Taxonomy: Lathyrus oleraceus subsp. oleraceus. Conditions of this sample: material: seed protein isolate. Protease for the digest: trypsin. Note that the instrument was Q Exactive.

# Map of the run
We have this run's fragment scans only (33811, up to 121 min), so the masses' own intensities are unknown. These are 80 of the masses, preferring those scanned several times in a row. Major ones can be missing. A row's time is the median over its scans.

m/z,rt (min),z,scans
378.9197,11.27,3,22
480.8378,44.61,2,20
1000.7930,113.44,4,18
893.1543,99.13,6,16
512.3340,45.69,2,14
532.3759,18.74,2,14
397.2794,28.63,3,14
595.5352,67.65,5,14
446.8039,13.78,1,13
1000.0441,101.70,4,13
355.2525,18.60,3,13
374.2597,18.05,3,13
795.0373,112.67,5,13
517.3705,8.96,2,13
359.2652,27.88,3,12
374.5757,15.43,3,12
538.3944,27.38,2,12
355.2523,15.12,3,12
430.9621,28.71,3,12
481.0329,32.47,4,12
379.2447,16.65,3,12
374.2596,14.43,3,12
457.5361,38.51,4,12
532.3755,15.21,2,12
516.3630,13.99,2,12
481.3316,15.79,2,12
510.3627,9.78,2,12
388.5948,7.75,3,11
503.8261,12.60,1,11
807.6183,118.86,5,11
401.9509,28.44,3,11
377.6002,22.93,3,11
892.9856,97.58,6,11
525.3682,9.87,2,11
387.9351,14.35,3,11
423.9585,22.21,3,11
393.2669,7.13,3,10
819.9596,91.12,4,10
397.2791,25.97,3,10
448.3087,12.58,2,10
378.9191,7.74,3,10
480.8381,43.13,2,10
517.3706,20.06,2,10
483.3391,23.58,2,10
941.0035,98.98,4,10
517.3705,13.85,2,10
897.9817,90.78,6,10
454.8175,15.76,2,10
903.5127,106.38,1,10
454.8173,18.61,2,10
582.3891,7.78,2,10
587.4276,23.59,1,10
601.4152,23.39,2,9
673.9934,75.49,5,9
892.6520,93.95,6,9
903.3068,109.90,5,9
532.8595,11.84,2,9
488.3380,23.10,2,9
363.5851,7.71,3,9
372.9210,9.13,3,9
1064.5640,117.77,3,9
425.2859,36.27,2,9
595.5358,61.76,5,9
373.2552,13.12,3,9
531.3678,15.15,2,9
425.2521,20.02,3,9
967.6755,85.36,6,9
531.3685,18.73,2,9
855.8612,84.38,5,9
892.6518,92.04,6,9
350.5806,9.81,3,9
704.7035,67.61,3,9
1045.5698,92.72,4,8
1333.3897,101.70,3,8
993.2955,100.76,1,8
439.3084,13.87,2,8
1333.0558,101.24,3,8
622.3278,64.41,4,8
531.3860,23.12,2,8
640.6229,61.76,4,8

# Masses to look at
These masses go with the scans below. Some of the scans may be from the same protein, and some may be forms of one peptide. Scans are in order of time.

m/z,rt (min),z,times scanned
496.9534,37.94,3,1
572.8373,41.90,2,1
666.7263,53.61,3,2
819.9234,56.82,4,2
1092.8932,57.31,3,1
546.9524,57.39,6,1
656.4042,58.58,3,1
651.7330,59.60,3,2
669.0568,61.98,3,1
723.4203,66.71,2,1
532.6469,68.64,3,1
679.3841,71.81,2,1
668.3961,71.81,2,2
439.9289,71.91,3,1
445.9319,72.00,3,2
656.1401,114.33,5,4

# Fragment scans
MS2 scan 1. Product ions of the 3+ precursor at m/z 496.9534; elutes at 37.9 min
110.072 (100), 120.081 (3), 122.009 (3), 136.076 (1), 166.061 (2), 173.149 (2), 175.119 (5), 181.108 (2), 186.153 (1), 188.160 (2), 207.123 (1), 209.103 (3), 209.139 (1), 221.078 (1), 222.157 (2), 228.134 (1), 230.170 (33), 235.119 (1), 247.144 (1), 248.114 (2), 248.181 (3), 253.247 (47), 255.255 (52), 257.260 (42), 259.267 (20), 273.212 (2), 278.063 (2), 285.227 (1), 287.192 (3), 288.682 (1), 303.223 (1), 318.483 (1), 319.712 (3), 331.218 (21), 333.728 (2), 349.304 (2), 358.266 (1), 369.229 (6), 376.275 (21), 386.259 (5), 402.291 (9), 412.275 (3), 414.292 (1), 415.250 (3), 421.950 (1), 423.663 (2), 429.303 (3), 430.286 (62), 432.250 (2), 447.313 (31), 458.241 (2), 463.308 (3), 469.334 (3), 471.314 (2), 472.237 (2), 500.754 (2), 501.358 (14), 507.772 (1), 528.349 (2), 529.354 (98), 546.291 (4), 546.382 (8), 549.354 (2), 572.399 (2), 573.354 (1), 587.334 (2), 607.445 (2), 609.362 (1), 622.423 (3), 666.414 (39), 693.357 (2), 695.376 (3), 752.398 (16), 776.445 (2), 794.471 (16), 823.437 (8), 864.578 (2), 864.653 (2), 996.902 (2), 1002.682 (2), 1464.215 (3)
Rank 1: [+229.1629]-TVVHAGC[+45.9877]VAK[+229.1629]
Estimated probability: 0.90
Source protein: Alcohol dehydrogenase 1 (KIW84_052486, A0A9D5AHH6)
Annotated peaks: 376.28: y1 | 447.31: y2 | 546.38: y3 | 695.38: y4 | 752.40: y5 | 823.44: y6 | 331.22: b1 | 430.29: b2 | 529.35: b3 | 666.41: b4 | 369.23: b5^2 | 794.47: b6 | 472.24: b7^2 | 358.27: y1-H2O | 429.30: y2-H2O | 412.28: b2-H2O | 303.22: a1 | 402.29: a2 | 501.36: a3 | 181.11: internal HA-CO | 209.10: internal HA | 278.06: internal AGC[+45.9877] | 110.07: imm H | 230.17: intact tag

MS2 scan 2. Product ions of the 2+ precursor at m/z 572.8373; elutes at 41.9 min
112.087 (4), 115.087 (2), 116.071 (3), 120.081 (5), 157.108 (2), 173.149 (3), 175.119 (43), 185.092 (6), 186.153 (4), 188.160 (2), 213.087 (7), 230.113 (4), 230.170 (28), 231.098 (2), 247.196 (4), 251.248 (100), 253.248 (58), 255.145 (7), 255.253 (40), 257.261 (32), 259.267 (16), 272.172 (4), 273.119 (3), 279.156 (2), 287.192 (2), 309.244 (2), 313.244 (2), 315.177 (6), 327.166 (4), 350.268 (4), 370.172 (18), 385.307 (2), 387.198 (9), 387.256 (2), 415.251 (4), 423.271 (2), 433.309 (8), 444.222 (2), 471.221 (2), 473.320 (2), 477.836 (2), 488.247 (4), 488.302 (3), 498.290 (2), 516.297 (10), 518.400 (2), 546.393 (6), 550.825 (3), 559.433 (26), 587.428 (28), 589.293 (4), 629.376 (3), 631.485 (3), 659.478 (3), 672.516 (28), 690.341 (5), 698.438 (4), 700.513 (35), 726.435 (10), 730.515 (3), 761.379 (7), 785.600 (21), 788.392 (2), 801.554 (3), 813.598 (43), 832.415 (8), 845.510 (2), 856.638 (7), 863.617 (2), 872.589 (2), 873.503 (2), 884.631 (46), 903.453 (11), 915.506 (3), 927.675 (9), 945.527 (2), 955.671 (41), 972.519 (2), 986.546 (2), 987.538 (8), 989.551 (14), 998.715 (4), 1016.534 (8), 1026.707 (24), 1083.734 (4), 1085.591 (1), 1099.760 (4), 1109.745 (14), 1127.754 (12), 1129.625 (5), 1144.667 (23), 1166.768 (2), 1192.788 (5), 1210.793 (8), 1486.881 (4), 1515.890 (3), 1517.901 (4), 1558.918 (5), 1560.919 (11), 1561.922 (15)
Rank 1: (+229.16)-GQTPLFPR
Estimated probability: 0.90
Source protein: Alcohol dehydrogenase 1 (KIW84_052486, A0A9D5AHH6)
Annotated peaks: 175.12: y1 | 272.17: y2 | 629.38: y5 | 287.19: b1 | 415.25: b2 | 516.30: b3 | 726.44: b5 | 873.50: b6 | 157.11: y1-H2O | 255.15: y2-NH3 | 498.29: b3-H2O | 387.26: a2 | 488.30: a3 | 698.44: a5 | 845.51: a6 | 1144.67: precursor | 112.09: imm R-NH3 | 120.08: imm F | 230.17: intact tag
Probably co-isolated: (+229.16)-K(+229.16)LLAAATTTPDR [z=3] - 387.20: y3 | 488.25: y4 | 589.29: y5 | 690.34: y6 | 700.51: b2 | 761.38: y7 | 813.60: b3 | 832.42: y8 | 884.63: b4 | 903.45: y9 | 955.67: b5 | 1016.53: y10 | 1026.71: b6 | 1127.75: b7 | 1129.63: y11

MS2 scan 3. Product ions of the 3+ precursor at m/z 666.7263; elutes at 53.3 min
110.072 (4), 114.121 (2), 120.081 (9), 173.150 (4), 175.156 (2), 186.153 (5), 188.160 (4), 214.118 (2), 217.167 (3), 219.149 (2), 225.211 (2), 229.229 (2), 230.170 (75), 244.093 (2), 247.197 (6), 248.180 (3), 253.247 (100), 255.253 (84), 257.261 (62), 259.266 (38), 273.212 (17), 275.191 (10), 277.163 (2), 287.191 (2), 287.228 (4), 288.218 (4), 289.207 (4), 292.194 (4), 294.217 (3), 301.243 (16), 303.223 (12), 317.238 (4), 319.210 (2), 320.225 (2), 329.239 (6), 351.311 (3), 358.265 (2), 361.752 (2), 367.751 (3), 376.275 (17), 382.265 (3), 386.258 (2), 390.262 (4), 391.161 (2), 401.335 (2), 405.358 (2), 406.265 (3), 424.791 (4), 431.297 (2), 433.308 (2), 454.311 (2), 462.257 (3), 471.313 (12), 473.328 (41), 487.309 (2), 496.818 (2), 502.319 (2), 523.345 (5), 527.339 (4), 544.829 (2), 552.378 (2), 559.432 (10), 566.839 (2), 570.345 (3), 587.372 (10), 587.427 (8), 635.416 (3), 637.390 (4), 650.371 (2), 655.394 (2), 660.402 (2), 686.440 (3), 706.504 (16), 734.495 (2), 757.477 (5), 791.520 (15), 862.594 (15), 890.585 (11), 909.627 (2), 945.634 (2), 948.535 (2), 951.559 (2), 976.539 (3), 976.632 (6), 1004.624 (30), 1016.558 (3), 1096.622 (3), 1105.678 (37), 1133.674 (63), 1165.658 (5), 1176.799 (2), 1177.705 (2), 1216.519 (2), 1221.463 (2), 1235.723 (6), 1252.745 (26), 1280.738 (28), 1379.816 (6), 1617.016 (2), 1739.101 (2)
Rank 1: (+229.16)-K(+229.16)FGVNEFMNPK(+229.16)
Estimated probability: 0.90
Source protein: a variant or close relative of Alcohol dehydrogenase 1 (KIW84_052486, A0A9D5AHH6)
Annotated peaks: 376.28: y1 | 473.33: y2 | 587.37: y3 | 587.43: b1 | 294.22: b1^2 | 734.50: b2 | 367.75: b2^2 | 791.52: b3 | 890.59: b4 | 1004.62: b5 | 1133.67: b6 | 1280.74: b7 | 358.27: y1-H2O | 570.35: y3-NH3 | 559.43: a1 | 706.50: a2 | 862.59: a4 | 976.63: a5 | 1105.68: a6 | 1252.75: a7 | 391.16: internal NEF | 120.08: imm F | 230.17: intact tag

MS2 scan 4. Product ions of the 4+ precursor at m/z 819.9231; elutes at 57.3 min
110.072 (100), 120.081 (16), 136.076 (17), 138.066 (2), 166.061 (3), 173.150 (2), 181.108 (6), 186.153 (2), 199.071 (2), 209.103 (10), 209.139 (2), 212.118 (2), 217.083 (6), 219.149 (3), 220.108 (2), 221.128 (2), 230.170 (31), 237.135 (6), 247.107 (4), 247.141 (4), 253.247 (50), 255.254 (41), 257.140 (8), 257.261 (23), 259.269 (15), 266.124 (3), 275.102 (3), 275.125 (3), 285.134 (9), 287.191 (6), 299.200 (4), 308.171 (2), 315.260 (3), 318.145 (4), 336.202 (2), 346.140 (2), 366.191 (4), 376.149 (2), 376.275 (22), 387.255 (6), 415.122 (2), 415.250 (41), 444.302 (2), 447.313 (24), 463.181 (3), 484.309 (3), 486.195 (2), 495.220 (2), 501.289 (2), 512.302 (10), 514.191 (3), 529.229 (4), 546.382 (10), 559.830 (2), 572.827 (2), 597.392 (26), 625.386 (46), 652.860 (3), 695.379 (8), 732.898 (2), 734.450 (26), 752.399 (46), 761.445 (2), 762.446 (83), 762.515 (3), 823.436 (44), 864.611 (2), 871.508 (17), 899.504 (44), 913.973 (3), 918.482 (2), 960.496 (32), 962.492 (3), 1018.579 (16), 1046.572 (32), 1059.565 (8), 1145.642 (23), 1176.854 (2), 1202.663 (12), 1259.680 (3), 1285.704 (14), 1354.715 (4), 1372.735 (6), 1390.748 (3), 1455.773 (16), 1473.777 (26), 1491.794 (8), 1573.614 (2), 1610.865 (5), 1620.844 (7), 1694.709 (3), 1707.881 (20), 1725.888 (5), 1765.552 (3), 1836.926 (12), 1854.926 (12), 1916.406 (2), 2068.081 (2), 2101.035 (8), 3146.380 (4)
Compared with scan 1, this peptide measures about 1787.82 Da heavier. Recurring here: that scan's y1, y2, y3, y4, y5 and y6.
Rank 1: [+229.1629]-GQPIHHFVGTSTFSEYTVVHAGC[+45.9877]VAK[+229.1629]
Estimated probability: 0.90
Source protein: Alcohol dehydrogenase 1 (KIW84_052486, A0A9D5AHH6)
Annotated peaks: 376.28: y1 | 447.31: y2 | 546.38: y3 | 695.38: y4 | 752.40: y5 | 823.44: y6 | 960.50: y7 | 1059.57: y8 | 1259.68: y10 | 287.19: b1 | 415.25: b2 | 512.30: b3 | 625.39: b4 | 762.45: b5 | 899.50: b6 | 1046.57: b7 | 1145.64: b8 | 1202.66: b9 | 1390.75: b11 | 1491.79: b12 | 1725.89: b14 | 1854.93: b15 | 1285.70: b10-H2O | 1372.74: b11-H2O | 1473.78: b12-H2O | 1620.84: b13-H2O | 1707.88: b14-H2O | 1836.93: b15-H2O | 2101.04: b17-H2O | 387.26: a2 | 484.31: a3 | 597.39: a4 | 734.45: a5 | 871.51: a6 | 1018.58: a7 | 181.11: internal HA-CO | 199.07: internal SE-H2O | 209.10: internal HA | 209.14: internal VH-CO | 217.08: internal SE | 237.14: internal VH | 257.14: internal HF-CO | 266.12: internal HAG | 275.13: internal HH | 285.13: internal HF | 308.17: internal VHA | 336.20: internal VVH | 415.12: internal HAGC[+45.9877] | 110.07: imm H | 120.08: imm F | 136.08: imm Y | 230.17: intact tag

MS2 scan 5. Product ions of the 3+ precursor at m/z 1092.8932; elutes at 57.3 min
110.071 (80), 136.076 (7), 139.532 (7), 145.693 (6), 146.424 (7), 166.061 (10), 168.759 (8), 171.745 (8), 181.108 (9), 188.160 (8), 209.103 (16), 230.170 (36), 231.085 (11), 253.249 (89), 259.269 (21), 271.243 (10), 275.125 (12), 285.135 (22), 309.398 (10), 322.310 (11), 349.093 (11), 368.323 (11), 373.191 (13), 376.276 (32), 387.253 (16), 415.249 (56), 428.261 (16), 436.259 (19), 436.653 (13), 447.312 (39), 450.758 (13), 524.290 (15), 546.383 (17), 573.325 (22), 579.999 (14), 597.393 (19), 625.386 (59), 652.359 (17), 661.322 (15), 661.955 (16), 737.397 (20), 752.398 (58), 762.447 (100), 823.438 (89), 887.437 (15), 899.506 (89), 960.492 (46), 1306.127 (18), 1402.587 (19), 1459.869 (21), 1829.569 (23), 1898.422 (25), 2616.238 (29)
The same neutral mass as scan 4, in a different charge state and at about the same time. Shared peaks include that scan's b5, b6, y1, y2, y3, y5, y6 and y7.
Rank 1: [+229.1629]-GQPIHHFVGTSTFSEYTVVHAGC[+45.9877]VAK[+229.1629]
Estimated probability: 0.90
Source protein: Alcohol dehydrogenase 1 (KIW84_052486, A0A9D5AHH6)
Annotated peaks: 376.28: y1 | 447.31: y2 | 546.38: y3 | 752.40: y5 | 823.44: y6 | 960.49: y7 | 415.25: b2 | 625.39: b4 | 762.45: b5 | 899.51: b6 | 573.33: b8^2 | 652.36: b10^2 | 737.40: b12-H2O^2 | 387.25: a2 | 597.39: a4 | 181.11: internal HA-CO | 209.10: internal HA | 275.13: internal HH | 285.14: internal HF | 110.07: imm H | 136.08: imm Y | 230.17: intact tag

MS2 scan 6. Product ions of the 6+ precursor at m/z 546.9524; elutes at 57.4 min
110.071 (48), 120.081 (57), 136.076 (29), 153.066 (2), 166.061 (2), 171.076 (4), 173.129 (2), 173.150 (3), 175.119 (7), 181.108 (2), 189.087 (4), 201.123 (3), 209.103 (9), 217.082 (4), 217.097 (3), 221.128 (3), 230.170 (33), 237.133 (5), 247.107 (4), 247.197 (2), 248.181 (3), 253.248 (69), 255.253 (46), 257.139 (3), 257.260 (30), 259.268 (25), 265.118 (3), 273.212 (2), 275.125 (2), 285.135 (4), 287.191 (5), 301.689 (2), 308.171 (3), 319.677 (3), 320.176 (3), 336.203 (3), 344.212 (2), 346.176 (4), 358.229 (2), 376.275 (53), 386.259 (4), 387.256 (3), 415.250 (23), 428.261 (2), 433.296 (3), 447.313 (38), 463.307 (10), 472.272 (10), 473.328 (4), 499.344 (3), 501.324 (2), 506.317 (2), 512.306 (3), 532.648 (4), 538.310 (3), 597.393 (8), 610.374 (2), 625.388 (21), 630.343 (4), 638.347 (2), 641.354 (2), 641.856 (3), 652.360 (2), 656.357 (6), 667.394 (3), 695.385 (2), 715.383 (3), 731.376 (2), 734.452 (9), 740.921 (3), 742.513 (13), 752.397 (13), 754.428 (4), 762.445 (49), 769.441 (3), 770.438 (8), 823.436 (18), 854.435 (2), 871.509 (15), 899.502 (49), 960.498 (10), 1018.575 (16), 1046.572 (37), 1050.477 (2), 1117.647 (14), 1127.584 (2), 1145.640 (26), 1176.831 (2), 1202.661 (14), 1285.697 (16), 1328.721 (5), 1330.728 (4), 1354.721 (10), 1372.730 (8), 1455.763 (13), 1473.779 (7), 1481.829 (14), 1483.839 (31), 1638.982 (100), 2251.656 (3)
The same neutral mass as scan 4, at another charge and at about the same time. The peaks in common include scan 4's b7, b8, b9, y1, y2, y5, y6 and y7.
Rank 1: [+229.1629]-GQPIHHFVGTSTFSEYTVVHAGC[+45.9877]VAK[+229.1629]
Estimated probability: 0.90
Source protein: Alcohol dehydrogenase 1 (KIW84_052486, A0A9D5AHH6)
Annotated peaks: 376.28: y1 | 447.31: y2 | 752.40: y5 | 823.44: y6 | 960.50: y7 | 630.34: y10^2 | 287.19: b1 | 415.25: b2 | 512.31: b3 | 625.39: b4 | 762.45: b5 | 899.50: b6 | 1046.57: b7 | 1145.64: b8 | 1202.66: b9 | 652.36: b10^2 | 1285.70: b10-H2O | 1372.73: b11-H2O | 1473.78: b12-H2O | 854.44: b14-H2O^2 | 387.26: a2 | 597.39: a4 | 734.45: a5 | 871.51: a6 | 1018.58: a7 | 1117.65: a8 | 171.08: internal TS-H2O | 173.13: internal TV-CO | 181.11: internal HA-CO | 189.09: internal TS | 201.12: internal TV | 209.10: internal HA | 217.08: internal SE | 237.13: internal VH | 247.11: internal YT-H2O | 257.14: internal HF-CO | 265.12: internal YT | 275.13: internal HH | 285.14: internal HF | 308.17: internal VHA | 336.20: internal VVH | 110.07: imm H | 120.08: imm F | 136.08: imm Y | 230.17: intact tag

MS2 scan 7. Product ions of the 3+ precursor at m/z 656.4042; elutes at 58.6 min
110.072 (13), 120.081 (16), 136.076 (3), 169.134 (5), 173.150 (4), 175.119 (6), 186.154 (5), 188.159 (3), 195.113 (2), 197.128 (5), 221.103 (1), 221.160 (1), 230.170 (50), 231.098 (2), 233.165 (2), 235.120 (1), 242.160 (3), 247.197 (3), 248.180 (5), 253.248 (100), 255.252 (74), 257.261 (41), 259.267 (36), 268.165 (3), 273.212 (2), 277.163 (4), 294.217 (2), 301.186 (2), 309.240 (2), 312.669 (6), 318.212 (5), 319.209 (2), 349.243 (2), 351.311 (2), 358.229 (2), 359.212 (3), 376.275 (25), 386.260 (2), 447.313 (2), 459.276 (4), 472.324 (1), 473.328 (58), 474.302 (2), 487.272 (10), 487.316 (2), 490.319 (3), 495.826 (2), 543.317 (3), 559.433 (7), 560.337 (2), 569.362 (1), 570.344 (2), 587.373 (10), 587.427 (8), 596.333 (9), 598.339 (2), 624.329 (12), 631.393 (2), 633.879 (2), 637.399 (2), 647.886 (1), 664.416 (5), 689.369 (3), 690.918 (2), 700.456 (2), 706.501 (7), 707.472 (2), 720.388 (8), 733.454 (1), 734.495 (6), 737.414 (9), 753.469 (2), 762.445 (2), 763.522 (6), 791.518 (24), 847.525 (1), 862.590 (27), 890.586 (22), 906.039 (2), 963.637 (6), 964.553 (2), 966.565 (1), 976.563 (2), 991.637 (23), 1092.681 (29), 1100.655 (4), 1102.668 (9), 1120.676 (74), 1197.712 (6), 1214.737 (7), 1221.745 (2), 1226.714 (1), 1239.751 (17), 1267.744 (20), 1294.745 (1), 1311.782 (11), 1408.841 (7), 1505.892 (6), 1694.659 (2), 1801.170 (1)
Rank 1: no reliable match

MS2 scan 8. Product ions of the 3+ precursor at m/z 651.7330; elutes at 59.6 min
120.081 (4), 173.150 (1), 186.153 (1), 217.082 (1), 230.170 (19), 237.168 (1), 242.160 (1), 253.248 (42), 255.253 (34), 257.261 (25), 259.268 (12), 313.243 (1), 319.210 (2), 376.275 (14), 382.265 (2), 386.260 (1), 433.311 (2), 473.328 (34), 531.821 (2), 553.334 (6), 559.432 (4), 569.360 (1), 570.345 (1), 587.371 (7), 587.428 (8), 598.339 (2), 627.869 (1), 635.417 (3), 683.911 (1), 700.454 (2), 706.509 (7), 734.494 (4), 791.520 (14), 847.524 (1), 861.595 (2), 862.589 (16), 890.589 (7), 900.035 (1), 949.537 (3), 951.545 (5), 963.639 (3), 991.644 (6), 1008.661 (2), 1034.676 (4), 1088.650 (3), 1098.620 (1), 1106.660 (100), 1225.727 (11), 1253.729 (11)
Rank 1: (+229.16)-K(+229.16)FGVTDFINPK(+229.16)
Estimated probability: 0.99
Source protein: Alcohol dehydrogenase 1 (KIW84_052486, A0A9D5AHH6)
Annotated peaks: 376.28: y1 | 473.33: y2 | 237.17: y2^2 | 587.37: y3 | 700.45: y4 | 847.52: y5 | 587.43: b1 | 734.49: b2 | 791.52: b3 | 890.59: b4 | 1106.66: b6 | 1253.73: b7 | 683.91: b8^2 | 569.36: y3-H2O | 570.35: y3-NH3 | 1088.65: b6-H2O | 559.43: a1 | 862.59: a4 | 1225.73: a7 | 217.08: internal TD | 120.08: imm F | 230.17: intact tag

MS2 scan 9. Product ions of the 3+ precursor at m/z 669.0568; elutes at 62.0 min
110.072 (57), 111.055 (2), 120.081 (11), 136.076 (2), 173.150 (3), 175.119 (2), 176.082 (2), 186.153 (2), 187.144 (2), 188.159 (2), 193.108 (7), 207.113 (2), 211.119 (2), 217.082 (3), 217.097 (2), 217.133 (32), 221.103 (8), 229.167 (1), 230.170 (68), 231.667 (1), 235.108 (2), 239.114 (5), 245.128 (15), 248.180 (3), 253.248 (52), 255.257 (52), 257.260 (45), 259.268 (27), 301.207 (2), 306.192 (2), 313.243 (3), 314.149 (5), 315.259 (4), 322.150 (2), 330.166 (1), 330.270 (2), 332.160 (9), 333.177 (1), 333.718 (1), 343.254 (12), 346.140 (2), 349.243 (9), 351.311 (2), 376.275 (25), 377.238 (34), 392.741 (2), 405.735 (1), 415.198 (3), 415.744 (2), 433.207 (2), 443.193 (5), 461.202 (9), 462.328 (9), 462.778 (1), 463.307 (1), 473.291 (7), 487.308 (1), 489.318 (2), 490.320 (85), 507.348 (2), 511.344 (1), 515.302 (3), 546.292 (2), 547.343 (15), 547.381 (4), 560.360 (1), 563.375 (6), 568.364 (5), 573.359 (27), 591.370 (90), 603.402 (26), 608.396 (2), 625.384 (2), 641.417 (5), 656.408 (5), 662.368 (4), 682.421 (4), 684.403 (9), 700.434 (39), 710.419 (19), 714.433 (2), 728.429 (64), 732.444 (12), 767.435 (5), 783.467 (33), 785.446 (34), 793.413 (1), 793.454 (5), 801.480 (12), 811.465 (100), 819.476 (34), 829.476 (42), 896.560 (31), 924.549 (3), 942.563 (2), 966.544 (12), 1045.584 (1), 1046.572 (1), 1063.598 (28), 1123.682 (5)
Rank 1: (+229.16)-FITHTIPFSEINK(+229.16)
Estimated probability: 0.99
Source protein: a variant or close relative of Alcohol dehydrogenase 1 (KIW84_052486, A0A9D5AHH6)
Annotated peaks: 376.28: y1 | 603.40: y3 | 732.44: y4 | 819.48: y5 | 966.54: y6 | 1063.60: y7 | 377.24: b1 | 490.32: b2 | 591.37: b3 | 728.43: b4 | 829.48: b5 | 942.56: b6 | 473.29: y2-NH3 | 714.43: y4-H2O | 1045.58: y7-H2O | 1046.57: y7-NH3 | 573.36: b3-H2O | 710.42: b4-H2O | 811.47: b5-H2O | 924.55: b6-H2O | 462.78: b6-H2O^2 | 349.24: a1 | 462.33: a2 | 563.38: a3 | 700.43: a4 | 801.48: a5 | 207.11: internal FS-CO | 211.12: internal TH-CO | 217.08: internal SE | 217.10: internal FS-H2O | 217.13: internal PF-CO | 221.10: internal TH-H2O | 235.11: internal FS | 239.11: internal TH | 245.13: internal PF | 314.15: internal PFS-H2O | 330.17: internal SEI | 332.16: internal PFS | 461.20: internal PFSE | 110.07: imm H | 120.08: imm F | 230.17: intact tag

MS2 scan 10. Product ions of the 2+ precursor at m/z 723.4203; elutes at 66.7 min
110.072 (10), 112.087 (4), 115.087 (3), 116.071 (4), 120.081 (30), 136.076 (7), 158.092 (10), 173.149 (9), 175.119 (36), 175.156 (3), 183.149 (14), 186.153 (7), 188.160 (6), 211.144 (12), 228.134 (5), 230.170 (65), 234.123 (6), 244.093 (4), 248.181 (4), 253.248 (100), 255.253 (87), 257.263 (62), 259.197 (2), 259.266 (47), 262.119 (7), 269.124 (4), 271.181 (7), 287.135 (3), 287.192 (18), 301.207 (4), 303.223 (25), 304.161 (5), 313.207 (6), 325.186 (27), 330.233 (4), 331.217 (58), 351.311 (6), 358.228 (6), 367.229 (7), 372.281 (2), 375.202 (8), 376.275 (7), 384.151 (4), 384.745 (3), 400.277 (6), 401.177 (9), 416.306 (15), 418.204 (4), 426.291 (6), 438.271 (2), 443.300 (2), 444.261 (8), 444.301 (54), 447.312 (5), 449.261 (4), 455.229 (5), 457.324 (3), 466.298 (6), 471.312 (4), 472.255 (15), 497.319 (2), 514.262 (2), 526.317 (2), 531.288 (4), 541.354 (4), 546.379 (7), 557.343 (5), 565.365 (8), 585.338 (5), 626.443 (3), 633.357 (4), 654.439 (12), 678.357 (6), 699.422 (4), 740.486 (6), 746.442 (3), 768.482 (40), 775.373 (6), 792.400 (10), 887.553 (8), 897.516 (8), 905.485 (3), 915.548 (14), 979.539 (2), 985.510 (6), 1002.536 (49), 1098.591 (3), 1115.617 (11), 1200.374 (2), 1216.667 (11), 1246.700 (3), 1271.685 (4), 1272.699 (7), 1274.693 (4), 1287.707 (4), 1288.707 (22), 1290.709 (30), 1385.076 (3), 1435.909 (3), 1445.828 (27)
Rank 1: (+229.16)-TLPINFLNER
Estimated probability: 0.99
Source protein: Alcohol dehydrogenase 1 (KIW84_052486, A0A9D5AHH6)
Annotated peaks: 175.12: y1 | 304.16: y2 | 418.20: y3 | 531.29: y4 | 678.36: y5 | 792.40: y6 | 905.49: y7 | 1002.54: y8 | 1115.62: y9 | 331.22: b1 | 444.30: b2 | 541.35: b3 | 654.44: b4 | 768.48: b5 | 915.55: b6 | 158.09: y1-NH3 | 287.14: y2-NH3 | 401.18: y3-NH3 | 514.26: y4-NH3 | 775.37: y6-NH3 | 985.51: y8-NH3 | 1098.59: y9-NH3 | 426.29: b2-H2O | 303.22: a1 | 416.31: a2 | 626.44: a4 | 740.49: a5 | 887.55: a6 | 1445.83: precursor | 325.19: internal PIN | 375.20: internal INF | 438.27: internal LPIN | 472.26: internal PINF | 585.34: internal PINFL | 112.09: imm R-NH3 | 120.08: imm F | 230.17: intact tag

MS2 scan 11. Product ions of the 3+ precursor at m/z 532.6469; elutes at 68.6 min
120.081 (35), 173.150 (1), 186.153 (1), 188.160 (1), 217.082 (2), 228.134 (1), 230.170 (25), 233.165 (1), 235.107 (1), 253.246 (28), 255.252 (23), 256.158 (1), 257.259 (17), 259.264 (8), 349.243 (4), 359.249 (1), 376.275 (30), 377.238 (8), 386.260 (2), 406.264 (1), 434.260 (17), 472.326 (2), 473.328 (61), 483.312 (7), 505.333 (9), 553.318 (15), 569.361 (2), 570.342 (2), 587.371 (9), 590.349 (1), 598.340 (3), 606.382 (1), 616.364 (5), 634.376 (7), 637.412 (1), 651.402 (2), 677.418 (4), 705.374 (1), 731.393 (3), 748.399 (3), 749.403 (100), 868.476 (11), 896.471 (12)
Relative to scan 8, this peptide measures about 357.26 Da lighter. The peaks in common include that scan's y1, y2 and y3. Moved by the same mass: scan 8's b2 to 377.24 (b1 here), b3 to 434.26 (b2 here), b6 to 749.40 (b5 here), b7 to 896.47 (b6 here).
Rank 1: (+229.16)-FGVTDFINPK(+229.16)
Estimated probability: 0.99
Source protein: Alcohol dehydrogenase 1 (KIW84_052486, A0A9D5AHH6)
Annotated peaks: 376.28: y1 | 473.33: y2 | 587.37: y3 | 377.24: b1 | 434.26: b2 | 634.38: b4 | 749.40: b5 | 896.47: b6 | 359.25: y1-NH3 | 569.36: y3-H2O | 570.34: y3-NH3 | 616.36: b4-H2O | 731.39: b5-H2O | 349.24: a1 | 406.26: a2 | 505.33: a3 | 606.38: a4 | 868.48: a6 | 217.08: internal TD | 228.13: internal IN | 120.08: imm F | 230.17: intact tag

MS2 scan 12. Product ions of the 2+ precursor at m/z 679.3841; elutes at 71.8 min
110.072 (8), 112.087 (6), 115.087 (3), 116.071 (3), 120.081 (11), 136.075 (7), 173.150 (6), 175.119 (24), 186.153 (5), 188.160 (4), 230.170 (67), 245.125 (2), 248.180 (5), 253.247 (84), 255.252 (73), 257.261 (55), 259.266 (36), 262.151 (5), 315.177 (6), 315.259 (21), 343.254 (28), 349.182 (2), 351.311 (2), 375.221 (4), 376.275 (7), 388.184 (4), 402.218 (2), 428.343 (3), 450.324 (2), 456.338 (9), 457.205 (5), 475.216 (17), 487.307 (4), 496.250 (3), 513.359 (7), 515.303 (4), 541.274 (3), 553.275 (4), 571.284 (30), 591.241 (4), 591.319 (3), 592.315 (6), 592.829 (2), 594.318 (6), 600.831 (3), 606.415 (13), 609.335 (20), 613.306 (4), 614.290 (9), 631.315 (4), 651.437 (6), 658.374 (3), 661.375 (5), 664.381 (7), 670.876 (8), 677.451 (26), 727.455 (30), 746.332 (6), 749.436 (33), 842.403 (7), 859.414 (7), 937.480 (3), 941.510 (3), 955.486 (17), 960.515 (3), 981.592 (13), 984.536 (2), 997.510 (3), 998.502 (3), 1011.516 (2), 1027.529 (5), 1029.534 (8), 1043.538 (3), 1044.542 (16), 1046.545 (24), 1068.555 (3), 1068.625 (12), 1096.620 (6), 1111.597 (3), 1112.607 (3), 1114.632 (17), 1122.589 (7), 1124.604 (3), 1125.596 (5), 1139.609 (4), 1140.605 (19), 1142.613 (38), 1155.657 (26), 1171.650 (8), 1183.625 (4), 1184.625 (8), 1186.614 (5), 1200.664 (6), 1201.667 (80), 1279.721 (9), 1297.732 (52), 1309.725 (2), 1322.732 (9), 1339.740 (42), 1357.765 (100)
Rank 1: (+229.16)-IIGVDLFSSR with a sodium ion in place of a proton (+21.982 Da); the site is not settled
Estimated probability: 0.40
Source protein: Alcohol dehydrogenase 1 (KIW84_052486, A0A9D5AHH6), if the peptide is right
Annotated peaks: 175.12: y1 | 262.15: y2 | 349.18: y3 | 496.25: y4 | 609.34: y5 | 343.25: b1 | 456.34: b2 | 513.36: b3 | 749.44: b5 | 1096.62: b8 | 245.13: y2-NH3 | 591.32: y5-H2O | 592.32: y5-NH3 | 997.51: y9-H2O | 315.26: a1 | 428.34: a2 | 1068.63: a8 | 670.88: precursor-NH3^2 | 1357.77: precursor | 112.09: imm R-NH3 | 120.08: imm F | 230.17: intact tag

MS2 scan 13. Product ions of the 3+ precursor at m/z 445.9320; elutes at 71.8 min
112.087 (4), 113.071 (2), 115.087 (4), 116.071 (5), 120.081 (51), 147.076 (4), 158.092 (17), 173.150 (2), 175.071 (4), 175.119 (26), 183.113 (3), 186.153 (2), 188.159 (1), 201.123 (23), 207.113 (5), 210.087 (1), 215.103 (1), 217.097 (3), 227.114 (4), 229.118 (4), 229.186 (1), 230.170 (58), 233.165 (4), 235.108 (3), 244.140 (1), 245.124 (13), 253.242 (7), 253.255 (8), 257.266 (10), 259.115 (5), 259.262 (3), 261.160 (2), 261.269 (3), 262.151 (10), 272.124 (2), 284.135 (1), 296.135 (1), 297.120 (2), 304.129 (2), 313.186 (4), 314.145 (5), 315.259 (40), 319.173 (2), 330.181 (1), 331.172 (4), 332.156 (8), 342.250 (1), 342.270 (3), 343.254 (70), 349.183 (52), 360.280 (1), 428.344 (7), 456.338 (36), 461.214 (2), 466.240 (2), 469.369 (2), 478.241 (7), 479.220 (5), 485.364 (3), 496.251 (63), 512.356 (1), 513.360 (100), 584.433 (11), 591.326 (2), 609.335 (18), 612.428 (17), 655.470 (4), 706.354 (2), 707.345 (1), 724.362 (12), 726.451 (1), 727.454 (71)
Rank 1: (+229.16)-IIGVDLFSSR
Estimated probability: 0.99
Source protein: Alcohol dehydrogenase 1 (KIW84_052486, A0A9D5AHH6)
Annotated peaks: 175.12: y1 | 262.15: y2 | 349.18: y3 | 496.25: y4 | 609.34: y5 | 724.36: y6 | 343.25: b1 | 456.34: b2 | 513.36: b3 | 612.43: b4 | 727.45: b5 | 158.09: y1-NH3 | 244.14: y2-H2O | 245.12: y2-NH3 | 331.17: y3-H2O | 332.16: y3-NH3 | 478.24: y4-H2O | 479.22: y4-NH3 | 591.33: y5-H2O | 706.35: y6-H2O | 315.26: a1 | 428.34: a2 | 485.36: a3 | 584.43: a4 | 147.08: internal SS-CO | 175.07: internal SS | 201.12: internal DL-CO | 207.11: internal FS-CO | 215.10: internal VD | 217.10: internal FS-H2O | 229.12: internal DL | 233.17: internal LF-CO | 235.11: internal FS | 261.16: internal LF | 272.12: internal GVD | 112.09: imm R-NH3 | 120.08: imm F | 230.17: intact tag

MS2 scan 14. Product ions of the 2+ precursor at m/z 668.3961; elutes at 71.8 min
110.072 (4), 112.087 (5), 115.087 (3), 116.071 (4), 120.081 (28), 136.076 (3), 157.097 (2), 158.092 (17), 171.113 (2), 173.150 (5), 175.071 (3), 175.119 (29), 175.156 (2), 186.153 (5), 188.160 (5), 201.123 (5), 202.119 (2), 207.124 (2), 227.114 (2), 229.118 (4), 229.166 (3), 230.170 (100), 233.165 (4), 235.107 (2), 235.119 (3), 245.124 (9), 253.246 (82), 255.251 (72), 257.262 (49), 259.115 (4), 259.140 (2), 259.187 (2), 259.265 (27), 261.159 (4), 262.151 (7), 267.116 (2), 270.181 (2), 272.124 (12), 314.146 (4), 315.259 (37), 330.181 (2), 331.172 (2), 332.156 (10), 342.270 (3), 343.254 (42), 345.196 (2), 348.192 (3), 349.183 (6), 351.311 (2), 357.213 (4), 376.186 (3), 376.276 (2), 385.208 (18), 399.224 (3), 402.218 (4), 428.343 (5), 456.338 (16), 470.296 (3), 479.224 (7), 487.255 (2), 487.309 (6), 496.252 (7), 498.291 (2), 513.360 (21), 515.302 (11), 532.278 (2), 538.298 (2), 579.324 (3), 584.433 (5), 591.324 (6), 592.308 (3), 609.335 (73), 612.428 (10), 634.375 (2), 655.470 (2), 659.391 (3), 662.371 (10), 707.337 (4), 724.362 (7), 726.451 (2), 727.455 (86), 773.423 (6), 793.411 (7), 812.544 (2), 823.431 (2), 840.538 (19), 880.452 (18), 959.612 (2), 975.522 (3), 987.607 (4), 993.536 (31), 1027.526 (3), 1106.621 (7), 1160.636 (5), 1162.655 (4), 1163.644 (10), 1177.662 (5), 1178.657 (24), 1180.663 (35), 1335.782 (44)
Same neutral mass as scan 13, at another charge and at about the same time. Shared peaks include that scan's b4, b5, y1, y2, y3, y4, y5 and y6.
Rank 1: (+229.16)-IIGVDLFSSR
Estimated probability: 0.99
Source protein: Alcohol dehydrogenase 1 (KIW84_052486, A0A9D5AHH6)
Annotated peaks: 175.12: y1 | 262.15: y2 | 349.18: y3 | 496.25: y4 | 609.34: y5 | 724.36: y6 | 823.43: y7 | 880.45: y8 | 993.54: y9 | 343.25: b1 | 456.34: b2 | 513.36: b3 | 612.43: b4 | 727.46: b5 | 840.54: b6 | 987.61: b7 | 158.09: y1-NH3 | 245.12: y2-NH3 | 331.17: y3-H2O | 332.16: y3-NH3 | 479.22: y4-NH3 | 591.32: y5-H2O | 592.31: y5-NH3 | 707.34: y6-NH3 | 975.52: y9-H2O | 315.26: a1 | 428.34: a2 | 584.43: a4 | 812.54: a6 | 959.61: a7 | 659.39: precursor-H2O^2 | 1335.78: precursor | 157.10: internal GV | 171.11: internal IG | 175.07: internal SS | 201.12: internal DL-CO | 229.12: internal DL | 233.17: internal LF-CO | 235.11: internal FS | 261.16: internal LF | 270.18: internal IGV | 272.12: internal GVD | 330.18: internal LFS-H2O | 348.19: internal LFS | 376.19: internal DLF | 385.21: internal IGVD | 112.09: imm R-NH3 | 120.08: imm F | 230.17: intact tag

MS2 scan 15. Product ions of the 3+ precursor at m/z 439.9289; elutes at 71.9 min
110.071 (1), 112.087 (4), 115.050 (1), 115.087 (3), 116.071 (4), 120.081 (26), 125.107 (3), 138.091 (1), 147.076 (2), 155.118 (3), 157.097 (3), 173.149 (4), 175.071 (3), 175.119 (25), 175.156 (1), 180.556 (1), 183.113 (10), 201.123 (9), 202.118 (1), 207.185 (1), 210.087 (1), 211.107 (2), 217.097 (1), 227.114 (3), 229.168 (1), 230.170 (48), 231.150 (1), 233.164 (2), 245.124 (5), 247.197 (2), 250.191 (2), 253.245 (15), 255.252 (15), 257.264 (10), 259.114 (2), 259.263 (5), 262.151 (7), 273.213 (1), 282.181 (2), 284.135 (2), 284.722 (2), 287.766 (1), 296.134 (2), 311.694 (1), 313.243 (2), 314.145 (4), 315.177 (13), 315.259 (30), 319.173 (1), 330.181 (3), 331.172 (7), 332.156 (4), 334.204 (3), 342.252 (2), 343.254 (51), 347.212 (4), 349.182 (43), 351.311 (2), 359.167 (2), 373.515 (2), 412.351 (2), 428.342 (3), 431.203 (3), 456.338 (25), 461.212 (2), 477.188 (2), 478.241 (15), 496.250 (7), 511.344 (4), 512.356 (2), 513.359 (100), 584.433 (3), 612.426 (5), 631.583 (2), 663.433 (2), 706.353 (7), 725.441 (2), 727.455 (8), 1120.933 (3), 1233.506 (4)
Rank 1: unassigned

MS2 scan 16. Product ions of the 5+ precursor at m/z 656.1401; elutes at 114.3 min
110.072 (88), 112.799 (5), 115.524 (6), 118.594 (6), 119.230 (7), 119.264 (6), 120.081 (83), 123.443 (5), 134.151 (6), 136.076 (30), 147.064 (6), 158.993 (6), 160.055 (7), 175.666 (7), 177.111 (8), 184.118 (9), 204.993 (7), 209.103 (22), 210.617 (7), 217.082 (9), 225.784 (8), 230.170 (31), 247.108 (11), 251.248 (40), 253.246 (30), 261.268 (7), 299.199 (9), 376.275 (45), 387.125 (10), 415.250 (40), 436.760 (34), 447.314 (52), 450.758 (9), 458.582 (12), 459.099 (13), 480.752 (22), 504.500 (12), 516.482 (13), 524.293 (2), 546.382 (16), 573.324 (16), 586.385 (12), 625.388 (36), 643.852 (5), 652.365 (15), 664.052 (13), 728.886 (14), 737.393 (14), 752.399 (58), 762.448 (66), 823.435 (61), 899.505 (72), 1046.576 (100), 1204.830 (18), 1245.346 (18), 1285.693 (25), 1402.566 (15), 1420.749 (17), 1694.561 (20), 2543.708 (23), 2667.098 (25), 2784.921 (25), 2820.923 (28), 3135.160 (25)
The same neutral mass as scan 4, at another charge, but 57 min later. The peaks in common include that scan's b5, b6, b7, y1, y2, y3, y5 and y6.
Rank 1: [+229.1629]-GQPIHHFVGTSTFSEYTVVHAGC[+45.9877]VAK[+229.1629]
Estimated probability: 0.90
Source protein: Alcohol dehydrogenase 1 (KIW84_052486, A0A9D5AHH6)
Annotated peaks: 376.28: y1 | 447.31: y2 | 546.38: y3 | 752.40: y5 | 823.44: y6 | 480.75: y7^2 | 415.25: b2 | 625.39: b4 | 762.45: b5 | 899.51: b6 | 1046.58: b7 | 573.32: b8^2 | 652.37: b10^2 | 1285.69: b10-H2O | 643.85: b10-NH3^2 | 737.39: b12-H2O^2 | 209.10: internal HA | 217.08: internal SE | 110.07: imm H | 120.08: imm F | 136.08: imm Y | 230.17: intact tag

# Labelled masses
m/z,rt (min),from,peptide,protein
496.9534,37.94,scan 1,[+229.1629]-TVVHAGC[+45.9877]VAK[+229.1629],Alcohol dehydrogenase 1 (A0A9D5AHH6)
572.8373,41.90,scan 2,(+229.16)-GQTPLFPR,Alcohol dehydrogenase 1 (A0A9D5AHH6)
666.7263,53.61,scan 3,(+229.16)-K(+229.16)FGVNEFMNPK(+229.16),a variant or close relative of Alcohol dehydrogenase 1 (A0A9D5AHH6)
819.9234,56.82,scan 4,[+229.1629]-GQPIHHFVGTSTFSEYTVVHAGC[+45.9877]VAK[+229.1629],Alcohol dehydrogenase 1 (A0A9D5AHH6)
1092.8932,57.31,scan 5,[+229.1629]-GQPIHHFVGTSTFSEYTVVHAGC[+45.9877]VAK[+229.1629],Alcohol dehydrogenase 1 (A0A9D5AHH6)
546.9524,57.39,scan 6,[+229.1629]-GQPIHHFVGTSTFSEYTVVHAGC[+45.9877]VAK[+229.1629],Alcohol dehydrogenase 1 (A0A9D5AHH6)
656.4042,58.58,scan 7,unknown,-
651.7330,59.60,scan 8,(+229.16)-K(+229.16)FGVTDFINPK(+229.16),Alcohol dehydrogenase 1 (A0A9D5AHH6)
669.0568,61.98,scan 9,(+229.16)-FITHTIPFSEINK(+229.16),a variant or close relative of Alcohol dehydrogenase 1 (A0A9D5AHH6)
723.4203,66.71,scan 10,(+229.16)-TLPINFLNER,Alcohol dehydrogenase 1 (A0A9D5AHH6)
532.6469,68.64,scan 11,(+229.16)-FGVTDFINPK(+229.16),Alcohol dehydrogenase 1 (A0A9D5AHH6)
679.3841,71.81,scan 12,(+229.16)-IIGVDLFSSR + a sodium ion in place of a proton (+21.982 Da) (site open) (only a guess),"Alcohol dehydrogenase 1 (A0A9D5AHH6), if the peptide is right"
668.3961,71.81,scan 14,(+229.16)-IIGVDLFSSR,Alcohol dehydrogenase 1 (A0A9D5AHH6)
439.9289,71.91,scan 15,unknown,-
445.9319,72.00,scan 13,(+229.16)-IIGVDLFSSR,Alcohol dehydrogenase 1 (A0A9D5AHH6)
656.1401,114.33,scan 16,[+229.1629]-GQPIHHFVGTSTFSEYTVVHAGC[+45.9877]VAK[+229.1629],Alcohol dehydrogenase 1 (A0A9D5AHH6)

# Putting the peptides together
- Scans 1, 2, 3, 4, 5, 6, 8, 9, 10, 11, 13, 14 and 16: 9 peptides of Alcohol dehydrogenase 1 (KIW84_052486, A0A9D5AHH6) or of its close relatives. Scan 12 may belong here too.